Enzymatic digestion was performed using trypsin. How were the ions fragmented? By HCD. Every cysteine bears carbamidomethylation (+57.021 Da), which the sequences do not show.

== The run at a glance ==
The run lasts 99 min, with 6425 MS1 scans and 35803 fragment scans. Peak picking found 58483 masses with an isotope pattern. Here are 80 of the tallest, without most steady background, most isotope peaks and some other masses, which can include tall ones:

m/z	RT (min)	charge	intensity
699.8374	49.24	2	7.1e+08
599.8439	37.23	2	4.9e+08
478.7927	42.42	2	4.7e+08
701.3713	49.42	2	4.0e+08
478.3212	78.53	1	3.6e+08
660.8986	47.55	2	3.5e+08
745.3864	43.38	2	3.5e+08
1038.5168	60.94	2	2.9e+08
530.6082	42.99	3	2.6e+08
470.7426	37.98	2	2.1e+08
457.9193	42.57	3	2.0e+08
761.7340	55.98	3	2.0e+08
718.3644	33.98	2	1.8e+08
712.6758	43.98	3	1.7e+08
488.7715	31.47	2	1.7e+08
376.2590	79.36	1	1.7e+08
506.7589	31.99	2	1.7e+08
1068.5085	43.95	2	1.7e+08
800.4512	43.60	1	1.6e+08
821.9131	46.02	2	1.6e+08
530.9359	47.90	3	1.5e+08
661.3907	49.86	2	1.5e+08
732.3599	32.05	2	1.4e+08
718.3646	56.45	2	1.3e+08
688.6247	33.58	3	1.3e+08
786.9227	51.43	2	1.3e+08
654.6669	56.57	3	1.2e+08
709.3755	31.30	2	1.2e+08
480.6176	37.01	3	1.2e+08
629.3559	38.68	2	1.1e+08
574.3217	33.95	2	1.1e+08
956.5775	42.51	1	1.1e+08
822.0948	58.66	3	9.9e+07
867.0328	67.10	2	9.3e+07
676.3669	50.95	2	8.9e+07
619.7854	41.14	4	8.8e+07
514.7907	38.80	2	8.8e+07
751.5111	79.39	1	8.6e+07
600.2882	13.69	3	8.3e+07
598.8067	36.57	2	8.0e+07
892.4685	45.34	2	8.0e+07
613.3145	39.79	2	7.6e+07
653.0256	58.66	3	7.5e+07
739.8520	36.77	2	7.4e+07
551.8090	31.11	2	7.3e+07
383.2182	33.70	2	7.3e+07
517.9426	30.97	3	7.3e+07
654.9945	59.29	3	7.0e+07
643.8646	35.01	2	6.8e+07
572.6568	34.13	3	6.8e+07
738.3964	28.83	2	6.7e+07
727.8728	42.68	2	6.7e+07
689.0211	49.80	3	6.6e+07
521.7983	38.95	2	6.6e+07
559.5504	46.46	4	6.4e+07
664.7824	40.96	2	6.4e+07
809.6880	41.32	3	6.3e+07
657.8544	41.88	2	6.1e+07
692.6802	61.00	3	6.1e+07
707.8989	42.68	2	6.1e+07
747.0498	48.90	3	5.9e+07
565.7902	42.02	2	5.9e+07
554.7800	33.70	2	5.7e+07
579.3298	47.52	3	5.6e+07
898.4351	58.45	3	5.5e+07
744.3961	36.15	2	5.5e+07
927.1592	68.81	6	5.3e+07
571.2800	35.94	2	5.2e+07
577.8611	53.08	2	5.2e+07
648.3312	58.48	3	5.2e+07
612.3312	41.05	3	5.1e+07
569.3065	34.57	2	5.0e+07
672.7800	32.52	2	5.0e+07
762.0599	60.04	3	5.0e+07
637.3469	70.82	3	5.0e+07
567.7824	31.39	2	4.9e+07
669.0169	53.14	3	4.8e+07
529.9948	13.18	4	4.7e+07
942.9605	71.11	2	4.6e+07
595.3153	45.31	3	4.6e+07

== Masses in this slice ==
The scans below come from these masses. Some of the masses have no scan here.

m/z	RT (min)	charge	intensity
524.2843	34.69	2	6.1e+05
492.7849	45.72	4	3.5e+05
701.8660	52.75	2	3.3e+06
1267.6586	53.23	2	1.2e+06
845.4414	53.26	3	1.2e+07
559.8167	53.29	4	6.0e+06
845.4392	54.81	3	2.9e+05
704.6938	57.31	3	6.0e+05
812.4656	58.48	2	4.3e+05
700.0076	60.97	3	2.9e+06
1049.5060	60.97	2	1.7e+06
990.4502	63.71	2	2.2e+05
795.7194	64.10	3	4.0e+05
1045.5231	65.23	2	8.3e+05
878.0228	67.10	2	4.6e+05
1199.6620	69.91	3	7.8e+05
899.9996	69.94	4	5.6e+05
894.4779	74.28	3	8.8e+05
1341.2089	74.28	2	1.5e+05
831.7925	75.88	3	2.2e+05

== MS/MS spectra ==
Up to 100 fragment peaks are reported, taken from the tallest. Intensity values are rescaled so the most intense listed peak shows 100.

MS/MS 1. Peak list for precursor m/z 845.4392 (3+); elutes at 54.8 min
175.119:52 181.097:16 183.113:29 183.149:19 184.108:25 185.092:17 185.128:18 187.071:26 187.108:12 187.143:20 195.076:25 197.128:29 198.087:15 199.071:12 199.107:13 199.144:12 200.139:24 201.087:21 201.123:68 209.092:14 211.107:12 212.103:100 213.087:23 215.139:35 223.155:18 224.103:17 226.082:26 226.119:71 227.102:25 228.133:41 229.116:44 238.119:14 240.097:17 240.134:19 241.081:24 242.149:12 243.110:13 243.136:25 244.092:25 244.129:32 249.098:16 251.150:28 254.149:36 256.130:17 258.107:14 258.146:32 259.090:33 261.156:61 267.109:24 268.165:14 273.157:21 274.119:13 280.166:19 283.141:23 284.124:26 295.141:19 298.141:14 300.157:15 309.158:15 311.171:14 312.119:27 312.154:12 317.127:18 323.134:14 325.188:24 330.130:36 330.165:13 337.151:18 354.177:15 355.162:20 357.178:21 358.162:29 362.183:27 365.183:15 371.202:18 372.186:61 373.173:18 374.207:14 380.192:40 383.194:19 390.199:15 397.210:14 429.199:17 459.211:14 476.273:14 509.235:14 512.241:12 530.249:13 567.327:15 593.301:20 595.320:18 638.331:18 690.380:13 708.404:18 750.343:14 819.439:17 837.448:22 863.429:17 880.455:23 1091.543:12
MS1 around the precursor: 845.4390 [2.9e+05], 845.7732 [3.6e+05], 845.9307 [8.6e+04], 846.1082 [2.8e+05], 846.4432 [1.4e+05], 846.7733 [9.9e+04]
Ions assigned: nothing assigned
Likeliest peptide: unknown

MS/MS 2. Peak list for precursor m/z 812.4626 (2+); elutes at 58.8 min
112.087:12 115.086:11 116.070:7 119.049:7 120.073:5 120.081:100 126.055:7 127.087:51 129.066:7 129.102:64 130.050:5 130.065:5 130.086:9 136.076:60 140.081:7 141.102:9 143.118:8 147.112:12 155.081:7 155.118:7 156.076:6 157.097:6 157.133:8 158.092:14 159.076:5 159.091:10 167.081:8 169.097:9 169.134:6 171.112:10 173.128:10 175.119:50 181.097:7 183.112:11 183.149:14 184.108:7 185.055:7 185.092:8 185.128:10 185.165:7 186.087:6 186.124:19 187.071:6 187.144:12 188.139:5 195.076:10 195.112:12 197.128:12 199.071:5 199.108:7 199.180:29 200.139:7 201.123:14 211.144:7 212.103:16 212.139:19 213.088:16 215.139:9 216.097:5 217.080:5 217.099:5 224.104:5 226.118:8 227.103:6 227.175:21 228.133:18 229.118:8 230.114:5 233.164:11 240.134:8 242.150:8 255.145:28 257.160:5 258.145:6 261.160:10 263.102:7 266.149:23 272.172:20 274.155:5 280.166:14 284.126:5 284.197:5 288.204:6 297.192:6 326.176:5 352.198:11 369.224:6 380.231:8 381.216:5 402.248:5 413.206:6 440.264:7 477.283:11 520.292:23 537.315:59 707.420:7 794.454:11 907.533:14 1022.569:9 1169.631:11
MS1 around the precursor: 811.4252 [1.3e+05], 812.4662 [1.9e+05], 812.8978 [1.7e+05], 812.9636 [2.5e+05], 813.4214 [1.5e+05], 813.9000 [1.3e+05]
Ions assigned:
- 175.119: y1 +R
- 272.172: y2 +P
- 440.264: y4 +PA
- 537.315: y5 +P
- 707.420: y7 +GI
- 794.454: y8 +S
- 907.533: y9 +L
- 1022.569: y10 +D
- 1169.631: y11 +F
- 227.175: b2 +IL
- 284.197: b3 +G
- 158.092: y1-NH3
- 255.145: y2-NH3
- 520.292: y5-NH3
- 199.180: a2
- 240.134: internal LSG-H2O
- 258.145: internal LSG
- 266.149: internal PPA
- 112.087: Imm-R-NH3
- 120.081: Imm-F
Likeliest peptide: ILGK[Carbamyl]FDLSGIPPAPR
Confidence: fairly high

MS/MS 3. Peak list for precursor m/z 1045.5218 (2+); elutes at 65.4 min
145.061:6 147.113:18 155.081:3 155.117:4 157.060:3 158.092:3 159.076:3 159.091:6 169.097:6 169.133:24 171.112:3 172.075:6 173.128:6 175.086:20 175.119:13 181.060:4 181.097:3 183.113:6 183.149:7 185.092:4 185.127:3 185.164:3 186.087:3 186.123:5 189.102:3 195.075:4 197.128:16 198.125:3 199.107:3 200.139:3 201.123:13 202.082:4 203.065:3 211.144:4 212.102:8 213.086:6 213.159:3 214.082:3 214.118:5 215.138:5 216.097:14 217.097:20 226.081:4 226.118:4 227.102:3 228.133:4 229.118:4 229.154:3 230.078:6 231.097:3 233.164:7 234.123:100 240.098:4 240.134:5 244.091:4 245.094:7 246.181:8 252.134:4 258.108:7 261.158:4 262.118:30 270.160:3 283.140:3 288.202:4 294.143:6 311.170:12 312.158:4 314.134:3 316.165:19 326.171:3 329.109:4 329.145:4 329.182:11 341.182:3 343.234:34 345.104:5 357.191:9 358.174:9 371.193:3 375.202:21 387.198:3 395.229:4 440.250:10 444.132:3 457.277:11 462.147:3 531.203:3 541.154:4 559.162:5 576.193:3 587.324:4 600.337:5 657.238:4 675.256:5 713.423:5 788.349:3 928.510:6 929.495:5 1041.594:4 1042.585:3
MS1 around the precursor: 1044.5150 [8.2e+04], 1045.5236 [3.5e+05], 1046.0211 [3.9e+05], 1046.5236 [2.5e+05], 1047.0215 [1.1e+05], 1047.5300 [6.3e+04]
Ions assigned:
- 147.113: y1 +K
- 246.181: y2 +V
- 343.234: y3 +P
- 457.277: y4 +N
- 600.337: y5 +E[Methyl]
- 713.423: y6 +I
- 928.510: y8 +SQ
- 1041.594: y9 +I
- 262.118: b2 +NF
- 375.202: b3 +L
- 229.154: y2-NH3
- 440.250: y4-NH3
- 245.094: b2-NH3
- 357.191: b3-H2O
- 358.174: b3-NH3
- 234.123: a2
- 311.170: internal NPV
- 329.145: internal DNV
- 329.182: internal ISQ
- 345.104: internal DDN
- 371.193: internal IE[Methyl]N
Likeliest peptide: NFLSGSDDNVISQIE[Methyl]NPVK
Confidence: fairly high

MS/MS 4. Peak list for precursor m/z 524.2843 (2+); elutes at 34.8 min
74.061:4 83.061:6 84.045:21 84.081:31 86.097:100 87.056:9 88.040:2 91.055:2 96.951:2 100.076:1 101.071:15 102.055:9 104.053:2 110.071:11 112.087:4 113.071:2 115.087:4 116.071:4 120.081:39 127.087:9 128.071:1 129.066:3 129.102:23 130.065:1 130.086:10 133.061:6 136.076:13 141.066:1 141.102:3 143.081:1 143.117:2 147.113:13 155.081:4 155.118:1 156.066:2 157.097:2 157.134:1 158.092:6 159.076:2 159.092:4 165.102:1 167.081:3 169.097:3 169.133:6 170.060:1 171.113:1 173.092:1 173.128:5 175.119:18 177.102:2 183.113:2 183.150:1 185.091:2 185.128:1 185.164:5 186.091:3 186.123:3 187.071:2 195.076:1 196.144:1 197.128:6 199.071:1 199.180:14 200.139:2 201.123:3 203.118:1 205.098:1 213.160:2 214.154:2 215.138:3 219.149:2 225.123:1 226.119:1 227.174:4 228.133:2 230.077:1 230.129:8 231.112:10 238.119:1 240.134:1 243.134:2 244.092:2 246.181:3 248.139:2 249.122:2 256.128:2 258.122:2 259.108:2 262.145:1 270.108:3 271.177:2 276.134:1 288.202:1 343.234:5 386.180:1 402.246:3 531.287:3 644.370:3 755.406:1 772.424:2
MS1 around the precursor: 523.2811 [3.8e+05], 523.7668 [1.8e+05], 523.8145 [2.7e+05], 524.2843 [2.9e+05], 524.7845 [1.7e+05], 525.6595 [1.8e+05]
Ions assigned:
- 175.119: y1 +R
- 288.202: y2 +L
- 402.246: y3 +N
- 531.287: y4 +E
- 644.370: y5 +L
- 772.424: y6 +Q
- 276.134: b2 +QF
- 158.092: y1-NH3
- 271.177: y2-NH3
- 755.406: y6-NH3
- 258.122: b2-H2O
- 259.108: b2-NH3
- 386.180: b3-H2O
- 101.071: a1
- 248.139: a2
- 84.045: Imm-E-H2O
- 86.097: Imm-L/I
- 87.056: Imm-N
- 102.055: Imm-E
- 112.087: Imm-R-NH3
- 120.081: Imm-F
Likeliest peptide: QFQLENLR
Confidence: high

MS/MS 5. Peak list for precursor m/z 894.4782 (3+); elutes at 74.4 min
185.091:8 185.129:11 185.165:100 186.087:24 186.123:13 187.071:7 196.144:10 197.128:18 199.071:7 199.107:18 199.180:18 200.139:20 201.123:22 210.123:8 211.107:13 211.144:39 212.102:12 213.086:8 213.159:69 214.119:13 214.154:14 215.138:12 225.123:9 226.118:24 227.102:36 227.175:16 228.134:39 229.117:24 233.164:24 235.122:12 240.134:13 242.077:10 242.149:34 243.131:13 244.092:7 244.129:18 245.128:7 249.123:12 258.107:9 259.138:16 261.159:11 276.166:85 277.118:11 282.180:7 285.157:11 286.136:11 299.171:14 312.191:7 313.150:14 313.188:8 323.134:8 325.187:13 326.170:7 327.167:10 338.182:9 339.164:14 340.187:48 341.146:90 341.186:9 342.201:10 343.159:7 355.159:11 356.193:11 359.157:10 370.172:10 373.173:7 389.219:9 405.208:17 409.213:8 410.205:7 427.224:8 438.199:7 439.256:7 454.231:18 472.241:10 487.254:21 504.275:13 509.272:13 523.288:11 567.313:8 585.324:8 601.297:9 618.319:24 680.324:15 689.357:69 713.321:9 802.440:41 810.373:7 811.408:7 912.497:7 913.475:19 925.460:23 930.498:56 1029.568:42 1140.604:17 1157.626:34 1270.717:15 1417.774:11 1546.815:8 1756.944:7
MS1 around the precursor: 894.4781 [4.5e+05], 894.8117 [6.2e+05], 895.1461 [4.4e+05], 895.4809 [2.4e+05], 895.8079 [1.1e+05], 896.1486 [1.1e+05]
Ions assigned:
- 276.166: y2 +TR
- 405.208: y3 +E
- 504.275: y4 +V
- 618.319: y5 +N
- 689.357: y6 +A
- 802.440: y7 +I
- 930.498: y8 +Q
- 1029.568: y9 +V
- 1157.626: y10 +Q
- 1270.717: y11 +I
- 1417.774: y12 +F
- 1546.815: y13 +E
- 1756.944: y15 +PL
- 213.159: b2 +VI
- 585.324: b6
- 925.460: b9 +PEN
- 259.138: y2-NH3
- 487.254: y4-NH3
- 244.129: y4-NH3^2
- 601.297: y5-NH3
- 913.475: y8-NH3
- 1140.604: y10-NH3
- 567.313: b6-H2O
- 185.165: a2
- 185.091: internal SP
- 185.129: internal IA
- 186.087: internal AN
- 186.123: internal NV-CO
- 199.107: internal PE-CO
- 199.180: internal IL-CO
- 200.139: internal QV-CO
- 201.123: internal LD-CO
- 211.144: internal PL
- 212.102: internal NP
- 214.119: internal NV
- 214.154: internal IQ-CO
- 215.138: internal LE-CO
- 225.123: internal LE-H2O
- 227.102: internal PE
- 227.175: internal IL
- 228.134: internal QV
- 229.117: internal LD
- 233.164: internal FI-CO
- 242.149: internal IQ
- 243.131: internal LE
- 244.092: internal EN
- 249.123: internal EF-CO
- 261.159: internal FI
- 277.118: internal EF
- 285.157: internal ANV
- 286.136: internal LDG
- 299.171: internal IAN
- 313.188: internal QIA
- 323.134: internal PEN-H2O
- 325.187: internal NPL
- 340.187: internal PLE
- 341.146: internal PEN
- 342.201: internal ILD
- 343.159: internal NVE
- 356.193: internal QVQ
- 373.173: internal LDGS
- 389.219: internal FIQ
- 438.199: internal PENP
- 454.231: internal ENPL
- 680.324: internal PENPLE
Likeliest peptide: VILDGSPENPLEFIQVQIANVETR
Confidence: high

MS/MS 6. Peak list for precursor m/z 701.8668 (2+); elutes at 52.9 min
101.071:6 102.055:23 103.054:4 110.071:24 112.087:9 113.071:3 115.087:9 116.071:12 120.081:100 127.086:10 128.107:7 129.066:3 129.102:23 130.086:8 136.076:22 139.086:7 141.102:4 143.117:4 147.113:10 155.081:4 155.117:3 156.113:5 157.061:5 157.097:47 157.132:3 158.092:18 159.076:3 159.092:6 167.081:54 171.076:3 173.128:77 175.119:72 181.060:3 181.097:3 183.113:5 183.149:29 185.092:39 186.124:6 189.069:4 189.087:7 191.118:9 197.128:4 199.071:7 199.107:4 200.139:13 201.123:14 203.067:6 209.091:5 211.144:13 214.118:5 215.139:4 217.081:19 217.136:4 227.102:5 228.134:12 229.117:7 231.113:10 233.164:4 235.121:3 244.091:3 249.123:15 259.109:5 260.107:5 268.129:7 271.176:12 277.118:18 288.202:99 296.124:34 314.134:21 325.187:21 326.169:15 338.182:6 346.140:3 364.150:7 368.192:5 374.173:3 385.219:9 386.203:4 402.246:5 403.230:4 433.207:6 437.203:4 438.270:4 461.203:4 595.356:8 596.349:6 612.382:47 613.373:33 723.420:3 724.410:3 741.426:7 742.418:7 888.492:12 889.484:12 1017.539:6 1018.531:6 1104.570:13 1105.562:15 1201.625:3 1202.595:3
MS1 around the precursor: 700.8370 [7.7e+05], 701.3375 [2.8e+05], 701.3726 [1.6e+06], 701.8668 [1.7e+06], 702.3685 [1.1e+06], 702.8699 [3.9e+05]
Ions assigned:
- 175.119: y1 +R
- 288.202: y2 +L
- 402.246: y3 +N
- 612.382: y5 +PI
- 741.426: y6 +E
- 888.492: y7 +F
- 1017.539: y8 +E
- 1104.570: y9 +S
- 1201.625: y10 +P
- 201.123: b2 +SL
- 158.092: y1-NH3
- 271.176: y2-NH3
- 385.219: y3-NH3
- 595.356: y5-NH3
- 723.420: y6-H2O
- 183.113: b2-H2O
- 173.128: a2
- 296.124: internal PSE-H2O
- 314.134: internal PSE
- 325.187: internal PIN
- 346.140: internal SEF-H2O
- 364.150: internal SEF
- 374.173: internal FEP
- 438.270: internal PINL
- 461.203: internal PSEF
- 102.055: Imm-E
- 112.087: Imm-R-NH3
- 120.081: Imm-F
Likeliest peptide: SLPSEFEPINLR selected as M+1
Confidence: medium
Alternatives: SLPSEFEPIN[Deamidated]LR (very low)
Either deamidation, or the instrument picked a heavier isotope.

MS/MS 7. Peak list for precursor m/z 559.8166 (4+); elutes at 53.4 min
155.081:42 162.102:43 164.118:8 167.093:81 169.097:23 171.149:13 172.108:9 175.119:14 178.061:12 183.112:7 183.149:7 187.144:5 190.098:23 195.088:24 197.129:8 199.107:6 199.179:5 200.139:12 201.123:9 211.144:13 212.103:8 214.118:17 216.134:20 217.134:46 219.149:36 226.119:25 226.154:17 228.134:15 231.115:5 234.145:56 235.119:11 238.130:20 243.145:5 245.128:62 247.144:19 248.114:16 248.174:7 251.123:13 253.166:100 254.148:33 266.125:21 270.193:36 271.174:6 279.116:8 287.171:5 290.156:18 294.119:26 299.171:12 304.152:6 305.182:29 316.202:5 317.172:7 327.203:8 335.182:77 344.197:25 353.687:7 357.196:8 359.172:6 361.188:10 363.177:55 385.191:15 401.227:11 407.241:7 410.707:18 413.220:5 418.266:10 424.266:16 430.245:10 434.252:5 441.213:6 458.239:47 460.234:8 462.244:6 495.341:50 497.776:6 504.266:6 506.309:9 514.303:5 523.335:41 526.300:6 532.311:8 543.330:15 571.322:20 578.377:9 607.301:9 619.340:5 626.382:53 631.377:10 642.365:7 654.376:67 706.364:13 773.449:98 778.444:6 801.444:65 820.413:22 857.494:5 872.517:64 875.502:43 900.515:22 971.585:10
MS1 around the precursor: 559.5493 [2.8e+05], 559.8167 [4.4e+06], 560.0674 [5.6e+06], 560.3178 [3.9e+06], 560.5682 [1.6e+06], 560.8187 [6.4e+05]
Ions assigned:
- 234.145: y2 +SK
- 305.182: y3 +A
- 418.266: y4 +I
- 532.311: y5 +N
- 631.377: y6 +V
- 778.444: y7 +F
- 875.502: y8 +P
- 357.196: y10^3 +GH
- 619.340: y12^2 +PA
- 270.193: b2 +LR
- 424.266: b4 +PG
- 523.335: b5 +V
- 654.376: b6 +M
- 801.444: b7 +F
- 401.227: b7^2
- 900.515: b8 +V
- 216.134: y2-H2O
- 287.171: y3-H2O
- 201.123: y4-NH3^2
- 514.303: y5-H2O
- 857.494: y8-H2O
- 497.776: y9-H2O^2
- 253.166: b2-NH3
- 175.119: b3-H2O^2
- 407.241: b4-NH3
- 506.309: b5-NH3
- 495.341: a5
- 626.382: a6
- 773.449: a7
- 872.517: a8
- 226.119: internal PAG
- 254.148: internal PGV
- 266.125: internal AGH
- 299.171: internal NIA
- 327.203: internal VNI
- 344.197: internal PFV
- 361.188: internal FVN
- 363.177: internal PAGH
- 385.191: internal PGVM
- 458.239: internal PFVN
- 460.234: internal PAGHP
- 571.322: internal PFVNI
- 607.301: internal PAGHPF
- 642.365: internal PFVNIA
Likeliest peptide: LRPGVMFVVPAGHPFVNIASK
Confidence: high

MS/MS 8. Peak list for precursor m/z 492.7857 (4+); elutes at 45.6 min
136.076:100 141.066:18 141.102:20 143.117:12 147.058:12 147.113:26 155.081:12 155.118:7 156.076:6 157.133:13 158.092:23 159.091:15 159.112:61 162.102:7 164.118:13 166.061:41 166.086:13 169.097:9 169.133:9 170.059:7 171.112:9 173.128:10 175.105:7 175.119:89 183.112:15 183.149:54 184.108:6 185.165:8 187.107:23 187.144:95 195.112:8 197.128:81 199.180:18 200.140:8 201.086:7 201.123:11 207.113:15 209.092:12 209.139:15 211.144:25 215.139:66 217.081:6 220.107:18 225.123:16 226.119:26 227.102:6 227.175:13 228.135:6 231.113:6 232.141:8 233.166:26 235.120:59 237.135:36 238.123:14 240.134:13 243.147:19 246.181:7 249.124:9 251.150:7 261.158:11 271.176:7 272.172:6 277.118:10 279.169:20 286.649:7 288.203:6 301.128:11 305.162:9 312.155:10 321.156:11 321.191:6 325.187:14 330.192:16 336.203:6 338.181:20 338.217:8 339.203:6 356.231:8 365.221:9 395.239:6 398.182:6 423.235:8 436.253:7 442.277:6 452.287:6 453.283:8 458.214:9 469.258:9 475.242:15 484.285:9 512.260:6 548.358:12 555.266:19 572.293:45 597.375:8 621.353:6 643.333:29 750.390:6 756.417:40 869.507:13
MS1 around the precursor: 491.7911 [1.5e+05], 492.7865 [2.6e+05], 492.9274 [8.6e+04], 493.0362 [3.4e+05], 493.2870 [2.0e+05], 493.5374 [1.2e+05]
Ions assigned:
- 175.119: y1 +R
- 338.181: y2 +Y
- 475.242: y3 +H
- 238.123: y3^2
- 572.293: y4 +P
- 286.649: y4^2
- 643.333: y5 +A
- 756.417: y6 +L
- 869.507: y7 +L
- 225.123: b2 +[Gln->pyro-Glu]-QL
- 312.155: b3 +S
- 158.092: y1-NH3
- 321.156: y2-NH3
- 458.214: y3-NH3
- 555.266: y4-NH3
- 207.113: b2-H2O
- 197.128: a2
- 325.187: internal PIN
- 336.203: internal VVH
- 356.231: internal INK
- 398.182: internal PHY
- 423.235: internal SVVH
- 453.283: internal PINK
- 136.076: Imm-Y
Likeliest peptide: [Gln->pyro-Glu]-QLSVVHPINKLLAPHYR
Confidence: high

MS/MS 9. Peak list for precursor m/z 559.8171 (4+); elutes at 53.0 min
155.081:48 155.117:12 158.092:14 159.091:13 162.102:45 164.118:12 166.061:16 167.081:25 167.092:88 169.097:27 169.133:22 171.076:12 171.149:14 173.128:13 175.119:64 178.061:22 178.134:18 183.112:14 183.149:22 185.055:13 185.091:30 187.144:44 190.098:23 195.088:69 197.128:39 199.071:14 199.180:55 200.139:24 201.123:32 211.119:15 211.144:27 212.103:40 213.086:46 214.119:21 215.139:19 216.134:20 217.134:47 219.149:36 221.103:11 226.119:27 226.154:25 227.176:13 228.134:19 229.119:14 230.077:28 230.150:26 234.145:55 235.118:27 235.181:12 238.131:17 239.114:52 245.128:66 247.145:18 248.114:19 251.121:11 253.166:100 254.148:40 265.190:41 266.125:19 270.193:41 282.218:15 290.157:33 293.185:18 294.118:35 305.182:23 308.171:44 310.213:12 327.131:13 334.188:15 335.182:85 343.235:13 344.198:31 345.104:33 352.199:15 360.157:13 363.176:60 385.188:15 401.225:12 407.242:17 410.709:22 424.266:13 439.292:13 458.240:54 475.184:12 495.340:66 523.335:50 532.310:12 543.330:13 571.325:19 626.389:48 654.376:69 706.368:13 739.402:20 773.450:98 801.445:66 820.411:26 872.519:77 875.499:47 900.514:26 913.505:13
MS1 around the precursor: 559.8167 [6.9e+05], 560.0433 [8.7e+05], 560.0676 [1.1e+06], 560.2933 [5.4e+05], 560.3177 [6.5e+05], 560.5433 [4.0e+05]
Same precursor as scan 7 and at about the same time. The peaks in common include that scan's b6, b7, b7^2, b8, y2, y3, y5 and y8.
Ions assigned:
- 234.145: y2 +SK
- 305.182: y3 +A
- 532.310: y5 +NI
- 875.499: y8 +PFV
- 270.193: b2 +LR
- 424.266: b4 +PG
- 523.335: b5 +V
- 654.376: b6 +M
- 801.445: b7 +F
- 401.225: b7^2
- 900.514: b8 +V
- 216.134: y2-H2O
- 201.123: y4-NH3^2
- 253.166: b2-NH3
- 175.119: b3-H2O^2
- 407.242: b4-NH3
- 495.340: a5
- 773.450: a7
- 872.519: a8
- 226.119: internal PAG
- 254.148: internal PGV
- 266.125: internal AGH
- 344.198: internal PFV
- 363.176: internal PAGH
- 385.188: internal PGVM
- 458.240: internal PFVN
- 571.325: internal PFVNI
Likeliest peptide: LRPGVMFVVPAGHPFVNIASK
Confidence: high

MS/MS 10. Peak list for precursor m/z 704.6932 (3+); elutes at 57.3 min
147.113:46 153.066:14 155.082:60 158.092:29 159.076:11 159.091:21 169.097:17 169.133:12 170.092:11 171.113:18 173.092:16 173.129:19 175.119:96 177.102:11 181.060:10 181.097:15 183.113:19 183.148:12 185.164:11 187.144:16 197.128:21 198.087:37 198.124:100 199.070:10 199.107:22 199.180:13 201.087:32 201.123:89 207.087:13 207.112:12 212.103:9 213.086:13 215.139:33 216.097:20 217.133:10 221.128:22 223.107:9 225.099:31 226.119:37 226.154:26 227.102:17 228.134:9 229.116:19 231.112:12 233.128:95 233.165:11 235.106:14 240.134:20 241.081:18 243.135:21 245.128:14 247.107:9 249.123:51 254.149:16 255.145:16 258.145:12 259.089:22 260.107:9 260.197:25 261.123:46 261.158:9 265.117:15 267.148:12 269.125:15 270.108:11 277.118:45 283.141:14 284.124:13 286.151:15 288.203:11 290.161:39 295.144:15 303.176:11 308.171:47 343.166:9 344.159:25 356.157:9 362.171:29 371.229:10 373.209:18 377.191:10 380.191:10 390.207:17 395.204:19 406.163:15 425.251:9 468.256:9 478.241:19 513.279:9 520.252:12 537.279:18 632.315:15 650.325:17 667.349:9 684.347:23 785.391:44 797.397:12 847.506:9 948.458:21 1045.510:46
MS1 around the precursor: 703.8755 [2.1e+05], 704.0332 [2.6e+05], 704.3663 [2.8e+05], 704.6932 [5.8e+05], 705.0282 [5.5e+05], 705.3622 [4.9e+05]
Ions assigned: nothing assigned
Likeliest peptide: not identified

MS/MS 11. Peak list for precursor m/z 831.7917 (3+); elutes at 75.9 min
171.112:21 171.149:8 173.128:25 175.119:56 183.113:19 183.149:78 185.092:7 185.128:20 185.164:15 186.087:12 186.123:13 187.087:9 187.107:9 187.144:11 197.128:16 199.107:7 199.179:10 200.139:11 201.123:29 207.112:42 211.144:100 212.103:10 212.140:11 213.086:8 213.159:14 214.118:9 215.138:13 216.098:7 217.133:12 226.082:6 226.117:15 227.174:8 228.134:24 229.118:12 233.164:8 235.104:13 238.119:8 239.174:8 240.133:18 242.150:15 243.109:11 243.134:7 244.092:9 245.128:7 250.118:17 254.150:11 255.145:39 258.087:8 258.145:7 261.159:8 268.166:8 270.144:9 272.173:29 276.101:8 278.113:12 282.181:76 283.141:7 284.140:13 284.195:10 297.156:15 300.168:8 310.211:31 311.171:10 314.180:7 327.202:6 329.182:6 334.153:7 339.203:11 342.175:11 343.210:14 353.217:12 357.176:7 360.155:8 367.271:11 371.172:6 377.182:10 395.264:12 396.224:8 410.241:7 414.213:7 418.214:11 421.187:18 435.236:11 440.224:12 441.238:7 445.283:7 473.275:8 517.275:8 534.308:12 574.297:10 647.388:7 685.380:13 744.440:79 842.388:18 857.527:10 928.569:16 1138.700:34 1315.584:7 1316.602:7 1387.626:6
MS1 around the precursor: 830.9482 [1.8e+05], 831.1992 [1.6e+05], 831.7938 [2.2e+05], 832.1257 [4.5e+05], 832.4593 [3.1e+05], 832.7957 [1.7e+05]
Ions assigned:
- 175.119: y1 +R
- 272.173: y2 +P
- 435.236: y3 +Y
- 534.308: y4 +V
- 647.388: y5 +L
- 744.440: y6 +P
- 857.527: y7 +I
- 928.569: y8 +A
- 1138.700: y10 +PL
- 235.104: b2 +SF
- 421.187: b3 +W
- 255.145: y2-NH3
- 418.214: y3-NH3
- 517.275: y4-NH3
- 207.112: a2
- 282.181: internal APL
- 310.211: internal PLV
- 353.217: internal APLA
- 377.182: internal NYV
- 395.264: internal PLAI
- 414.213: internal WIN
- 473.275: internal PLVY
Likeliest peptide: SFWINYVSSLSAPLAIPLVYPR
Confidence: low
Alternatives: SFWINYVSSISAPLAIPLVYPR (low)
The I/L forms fit the peaks equally well.

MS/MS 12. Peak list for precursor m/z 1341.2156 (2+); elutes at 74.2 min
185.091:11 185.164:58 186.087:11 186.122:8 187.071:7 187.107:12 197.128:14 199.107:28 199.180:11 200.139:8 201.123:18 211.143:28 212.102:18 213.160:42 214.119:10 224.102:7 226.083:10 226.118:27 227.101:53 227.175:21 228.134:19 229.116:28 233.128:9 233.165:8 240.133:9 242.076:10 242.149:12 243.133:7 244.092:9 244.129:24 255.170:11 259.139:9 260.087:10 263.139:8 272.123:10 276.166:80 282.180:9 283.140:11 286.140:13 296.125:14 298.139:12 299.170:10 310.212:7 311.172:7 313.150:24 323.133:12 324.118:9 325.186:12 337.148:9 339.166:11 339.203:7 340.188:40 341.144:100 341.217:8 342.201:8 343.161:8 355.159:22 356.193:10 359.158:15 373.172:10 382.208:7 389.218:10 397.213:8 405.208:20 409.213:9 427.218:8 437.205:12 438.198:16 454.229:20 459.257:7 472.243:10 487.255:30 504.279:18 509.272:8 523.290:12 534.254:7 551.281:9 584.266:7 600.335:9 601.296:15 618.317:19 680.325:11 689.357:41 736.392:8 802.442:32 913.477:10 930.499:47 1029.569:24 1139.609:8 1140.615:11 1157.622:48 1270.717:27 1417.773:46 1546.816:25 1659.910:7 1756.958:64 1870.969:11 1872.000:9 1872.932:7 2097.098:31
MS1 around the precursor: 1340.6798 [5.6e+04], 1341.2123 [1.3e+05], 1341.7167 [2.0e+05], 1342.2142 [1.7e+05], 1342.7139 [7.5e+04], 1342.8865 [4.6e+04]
Same neutral mass as scan 5, in a different charge state and at about the same time. The peaks in common include that scan's y7, y8, y9, y10, y11, y12, y13 and y15.
Ions assigned:
- 276.166: y2 +TR
- 405.208: y3 +E
- 504.279: y4 +V
- 618.317: y5 +N
- 689.357: y6 +A
- 802.442: y7 +I
- 930.499: y8 +Q
- 1029.569: y9 +V
- 1157.622: y10 +Q
- 1270.717: y11 +I
- 1417.773: y12 +F
- 1546.816: y13 +E
- 1659.910: y14 +L
- 1756.958: y15 +P
- 2097.098: y18 +PEN
- 213.160: b2 +VI
- 259.139: y2-NH3
- 487.255: y4-NH3
- 601.296: y5-NH3
- 913.477: y8-NH3
- 1139.609: y10-H2O
- 185.164: a2
- 185.091: internal SP
- 186.087: internal AN
- 186.122: internal NV-CO
- 199.107: internal PE-CO
- 199.180: internal IL-CO
- 200.139: internal QV-CO
- 201.123: internal LD-CO
- 211.143: internal PL
- 212.102: internal NP
- 214.119: internal NV
- 226.083: internal EN-H2O
- 227.101: internal PE
- 227.175: internal IL
- 228.134: internal QV
- 229.116: internal LD
- 242.076: internal DGS-H2O
- 242.149: internal IQ
- 243.133: internal LE
- 244.092: internal EN
- 260.087: internal DGS
- 286.140: internal LDG
- 299.170: internal IAN
- 323.133: internal PEN-H2O
- 325.186: internal NPL
- 340.188: internal PLE
- 341.144: internal PEN
- 341.217: internal IQV
- 342.201: internal ILD
- 343.161: internal NVE
- 356.193: internal QVQ
- 373.172: internal LDGS
- 389.218: internal FIQ
- 438.198: internal PENP
- 454.229: internal ENPL
- 551.281: internal PENPL
- 600.335: internal PLEFI
- 680.325: internal PENPLE
Likeliest peptide: VILDGSPENPLEFIQVQIANVETR
Confidence: high

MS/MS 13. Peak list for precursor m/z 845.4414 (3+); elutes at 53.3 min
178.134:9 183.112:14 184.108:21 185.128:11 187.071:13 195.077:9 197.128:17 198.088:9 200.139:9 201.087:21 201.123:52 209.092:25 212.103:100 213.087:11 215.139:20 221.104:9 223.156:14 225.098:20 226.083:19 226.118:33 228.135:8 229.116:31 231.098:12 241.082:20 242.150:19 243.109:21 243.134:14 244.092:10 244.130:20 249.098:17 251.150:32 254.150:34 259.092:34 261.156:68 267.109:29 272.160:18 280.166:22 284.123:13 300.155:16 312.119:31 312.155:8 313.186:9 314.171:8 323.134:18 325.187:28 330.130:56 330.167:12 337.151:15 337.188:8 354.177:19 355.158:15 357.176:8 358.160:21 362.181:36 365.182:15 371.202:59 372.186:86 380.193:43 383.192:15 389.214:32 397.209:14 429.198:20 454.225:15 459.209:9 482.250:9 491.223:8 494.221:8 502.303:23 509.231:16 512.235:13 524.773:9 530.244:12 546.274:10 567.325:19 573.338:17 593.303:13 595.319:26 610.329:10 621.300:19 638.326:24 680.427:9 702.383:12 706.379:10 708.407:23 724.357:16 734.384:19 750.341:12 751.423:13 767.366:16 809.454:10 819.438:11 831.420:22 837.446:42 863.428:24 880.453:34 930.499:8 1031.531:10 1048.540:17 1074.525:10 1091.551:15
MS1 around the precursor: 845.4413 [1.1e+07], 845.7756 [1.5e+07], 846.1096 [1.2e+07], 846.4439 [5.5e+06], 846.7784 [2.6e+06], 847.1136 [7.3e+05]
Ions assigned:
- 261.156: y2 +NK
- 389.214: y3 +Q
- 502.303: y4 +I
- 573.338: y5 +A
- 702.383: y6 +E
- 831.420: y7 +E
- 930.499: y8 +V
- 1031.531: y9 +T
- 201.123: b2 +IS
- 638.326: b5 +K[Carbamyl]EH
- 751.423: b6 +L
- 880.453: b7 +E
- 1091.551: b9 +PN
- 546.274: b9^2
- 244.130: y2-NH3
- 371.202: y3-H2O
- 372.186: y3-NH3
- 819.438: y15-NH3^2
- 183.112: b2-H2O
- 621.300: b5-NH3
- 734.384: b6-NH3
- 863.428: b7-NH3
- 1074.525: b9-NH3
- 610.329: a5
- 254.150: internal GLT-H2O
- 272.160: internal GLT
- 300.155: internal LEG
- 312.119: internal EEA-H2O
- 312.155: internal TVE-H2O
- 313.186: internal AIQ
- 314.171: internal EAI
- 325.187: internal PNL
- 330.130: internal EEA
- 330.167: internal TVE
- 357.176: internal NLE
- 358.160: internal VEE
- 362.181: internal EHL-H2O
- 380.193: internal EHL
- 429.198: internal VEEA
- 459.209: internal TVEE
Likeliest peptide: ISK[Carbamyl]EHLEPNLEGLTVEEAIQNK
Confidence: fairly high

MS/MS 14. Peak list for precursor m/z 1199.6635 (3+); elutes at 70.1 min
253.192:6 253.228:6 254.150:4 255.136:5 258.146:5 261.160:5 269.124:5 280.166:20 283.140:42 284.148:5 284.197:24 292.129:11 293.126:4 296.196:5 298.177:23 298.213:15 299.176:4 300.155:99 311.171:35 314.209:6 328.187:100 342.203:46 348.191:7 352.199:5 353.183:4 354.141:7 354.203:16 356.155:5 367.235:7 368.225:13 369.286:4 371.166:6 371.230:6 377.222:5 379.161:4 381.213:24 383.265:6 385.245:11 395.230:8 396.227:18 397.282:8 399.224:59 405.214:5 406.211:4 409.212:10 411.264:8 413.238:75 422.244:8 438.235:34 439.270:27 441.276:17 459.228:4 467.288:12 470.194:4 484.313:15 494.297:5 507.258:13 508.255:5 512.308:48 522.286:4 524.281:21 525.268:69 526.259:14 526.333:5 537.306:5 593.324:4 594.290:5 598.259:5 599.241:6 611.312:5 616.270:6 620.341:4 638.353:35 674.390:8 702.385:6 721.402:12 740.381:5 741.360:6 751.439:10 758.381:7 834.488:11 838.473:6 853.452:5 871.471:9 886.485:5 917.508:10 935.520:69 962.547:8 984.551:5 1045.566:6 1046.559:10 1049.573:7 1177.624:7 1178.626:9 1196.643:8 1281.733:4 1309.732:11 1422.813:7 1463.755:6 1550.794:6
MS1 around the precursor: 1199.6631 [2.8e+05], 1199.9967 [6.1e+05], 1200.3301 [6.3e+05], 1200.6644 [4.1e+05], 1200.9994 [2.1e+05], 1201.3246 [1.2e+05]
Ions assigned:
- 381.213: y3 +FSK
- 438.235: y4 +G
- 525.268: y5 +S
- 638.353: y6 +L
- 751.439: y7 +L
- 838.473: y8 +S
- 935.520: y9 +P
- 1177.624: y11 +NQ
- 1463.755: y14 +GTQ
- 1550.794: y15 +S
- 328.187: b3 +VLD
- 441.276: b4 +L
- 512.308: b5 +A
- 507.258: y5-H2O
- 620.341: y6-H2O
- 311.171: y6-NH3^2
- 917.508: y9-H2O
- 1045.566: y10-H2O
- 1046.559: y10-NH3
- 494.297: b5-H2O
- 484.313: a5
- 258.146: internal LSG
- 280.166: internal PSL-H2O
- 283.140: internal PGQ
- 292.129: internal SGF
- 296.196: internal LLS-H2O
- 298.177: internal PSL
- 298.213: internal LAI
- 300.155: internal DLA
- 314.209: internal LLS
- 342.203: internal LDL
- 348.191: internal SFL
- 371.166: internal QNQ
- 371.230: internal LLSG
- 379.161: internal SGFS
- 396.227: internal PGQL
- 405.214: internal LSGF
- 411.264: internal PSLL
- 413.238: internal LDLA
- 439.270: internal PVNK
- 524.281: internal PGQLQ
- 611.312: internal PGQLQS
- 1178.626: y11+i
Likeliest peptide: VLDLAIPVNKPGQLQSFLLSGTQNQPSLLSGFSK
Confidence: fairly high

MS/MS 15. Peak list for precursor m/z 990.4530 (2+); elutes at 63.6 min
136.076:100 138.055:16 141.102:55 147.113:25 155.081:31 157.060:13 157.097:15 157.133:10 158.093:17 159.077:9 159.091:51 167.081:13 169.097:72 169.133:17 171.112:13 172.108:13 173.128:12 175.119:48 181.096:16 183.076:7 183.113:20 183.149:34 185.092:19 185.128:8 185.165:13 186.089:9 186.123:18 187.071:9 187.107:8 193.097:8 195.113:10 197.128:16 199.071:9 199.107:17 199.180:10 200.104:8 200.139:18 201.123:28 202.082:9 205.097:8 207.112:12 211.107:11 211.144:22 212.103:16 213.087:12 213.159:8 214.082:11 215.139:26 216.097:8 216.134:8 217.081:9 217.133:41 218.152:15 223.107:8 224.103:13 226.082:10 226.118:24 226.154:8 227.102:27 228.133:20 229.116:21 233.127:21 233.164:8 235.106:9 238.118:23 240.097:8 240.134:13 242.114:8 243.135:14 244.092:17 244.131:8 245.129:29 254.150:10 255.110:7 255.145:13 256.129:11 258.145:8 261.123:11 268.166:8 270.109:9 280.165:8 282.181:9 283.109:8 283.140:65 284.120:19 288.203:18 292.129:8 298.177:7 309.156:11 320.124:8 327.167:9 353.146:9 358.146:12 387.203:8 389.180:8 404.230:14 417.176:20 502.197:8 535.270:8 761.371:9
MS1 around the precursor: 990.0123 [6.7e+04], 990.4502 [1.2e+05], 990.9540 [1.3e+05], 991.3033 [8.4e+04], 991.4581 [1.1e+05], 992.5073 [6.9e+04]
Ions assigned:
- 147.113: y1 +K
- 218.152: y2 +A
- 404.230: y3 +W
- 535.270: y4 +M
- 761.371: y6 +PE
- 159.077: b2 +SA
- 256.129: b3 +P
- 327.167: b4 +A
- 200.139: y2-H2O
- 201.123: y2-NH3
- 387.203: y3-NH3
- 238.118: b3-H2O
- 309.156: b4-H2O
- 228.133: a3
- 159.091: Imm-W
Likeliest peptide: SAPANPFGDAFSGPEMWAK
Confidence: fairly high

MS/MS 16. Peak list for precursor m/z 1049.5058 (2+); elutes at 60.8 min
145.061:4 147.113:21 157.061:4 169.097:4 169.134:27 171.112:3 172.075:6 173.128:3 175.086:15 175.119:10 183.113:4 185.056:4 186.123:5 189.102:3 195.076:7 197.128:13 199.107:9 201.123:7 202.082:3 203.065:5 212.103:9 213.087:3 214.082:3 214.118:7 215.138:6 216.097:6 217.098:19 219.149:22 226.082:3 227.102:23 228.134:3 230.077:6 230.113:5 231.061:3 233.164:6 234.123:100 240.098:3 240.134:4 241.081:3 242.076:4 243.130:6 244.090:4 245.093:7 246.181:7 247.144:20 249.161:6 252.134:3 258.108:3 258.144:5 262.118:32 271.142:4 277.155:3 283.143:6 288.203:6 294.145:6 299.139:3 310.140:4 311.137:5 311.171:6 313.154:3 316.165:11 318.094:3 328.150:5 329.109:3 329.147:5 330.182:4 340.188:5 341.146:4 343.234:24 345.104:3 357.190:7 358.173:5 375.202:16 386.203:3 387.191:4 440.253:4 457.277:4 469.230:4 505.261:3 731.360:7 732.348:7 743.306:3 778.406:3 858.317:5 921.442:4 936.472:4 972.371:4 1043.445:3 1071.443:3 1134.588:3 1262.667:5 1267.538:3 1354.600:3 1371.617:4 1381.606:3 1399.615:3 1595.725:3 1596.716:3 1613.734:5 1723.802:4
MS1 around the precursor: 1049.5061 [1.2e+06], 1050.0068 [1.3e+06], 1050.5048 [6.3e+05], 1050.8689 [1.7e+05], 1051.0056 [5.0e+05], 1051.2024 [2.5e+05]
Relative to scan 3, the neutral mass is about 7.97 Da heavier. Shared peaks include that scan's b2, b3, y1, y2, y3 and y4.
Ions assigned:
- 147.113: y1 +K
- 246.181: y2 +V
- 343.234: y3 +P
- 457.277: y4 +N
- 1723.802: y16
- 262.118: b2 +NF
- 375.202: b3 +L
- 743.306: b7
- 858.317: b8 +D
- 972.371: b9 +N
- 1071.443: b10 +V
- 1399.615: b13 +ISQ
- 440.253: y4-NH3
- 245.093: b2-NH3
- 357.190: b3-H2O
- 358.173: b3-NH3
- 1381.606: b13-H2O
- 234.123: a2
- 1043.445: a10
- 1371.617: a13
- 240.134: internal LSG-H2O
- 258.144: internal LSG
- 311.171: internal NPV
- 329.147: internal DNV
- 341.146: internal ENP
Likeliest peptide: NFLSGSDDNVISQIENPVK, carrying a sodium ion in place of a proton (+21.982 Da) at an undetermined site
Confidence: fairly high

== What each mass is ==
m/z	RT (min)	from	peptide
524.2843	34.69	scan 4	QFQLENLR
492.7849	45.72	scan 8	[Gln->pyro-Glu]-QLSVVHPINKLLAPHYR
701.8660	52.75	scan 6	SLPSEFEPINLR selected as M+1 (uncertain)
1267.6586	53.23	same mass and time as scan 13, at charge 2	ISK[Carbamyl]EHLEPNLEGLTVEEAIQNK
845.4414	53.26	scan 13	ISK[Carbamyl]EHLEPNLEGLTVEEAIQNK
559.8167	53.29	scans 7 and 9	LRPGVMFVVPAGHPFVNIASK
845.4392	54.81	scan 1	unknown
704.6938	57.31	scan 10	unknown
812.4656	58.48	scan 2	ILGK[Carbamyl]FDLSGIPPAPR
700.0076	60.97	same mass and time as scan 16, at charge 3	NFLSGSDDNVISQIENPVK and a sodium ion in place of a proton (+21.982 Da), position not fixed by the fragments
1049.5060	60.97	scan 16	NFLSGSDDNVISQIENPVK plus a sodium ion in place of a proton (+21.982 Da), site not determined
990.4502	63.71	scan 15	SAPANPFGDAFSGPEMWAK
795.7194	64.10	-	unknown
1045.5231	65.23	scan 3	NFLSGSDDNVISQIE[Methyl]NPVK
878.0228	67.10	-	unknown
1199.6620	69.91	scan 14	VLDLAIPVNKPGQLQSFLLSGTQNQPSLLSGFSK
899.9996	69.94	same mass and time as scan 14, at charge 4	VLDLAIPVNKPGQLQSFLLSGTQNQPSLLSGFSK
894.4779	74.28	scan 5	VILDGSPENPLEFIQVQIANVETR
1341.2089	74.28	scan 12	VILDGSPENPLEFIQVQIANVETR
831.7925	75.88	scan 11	SFWINYVSSLSAPLAIPLVYPR (I or L uncertain)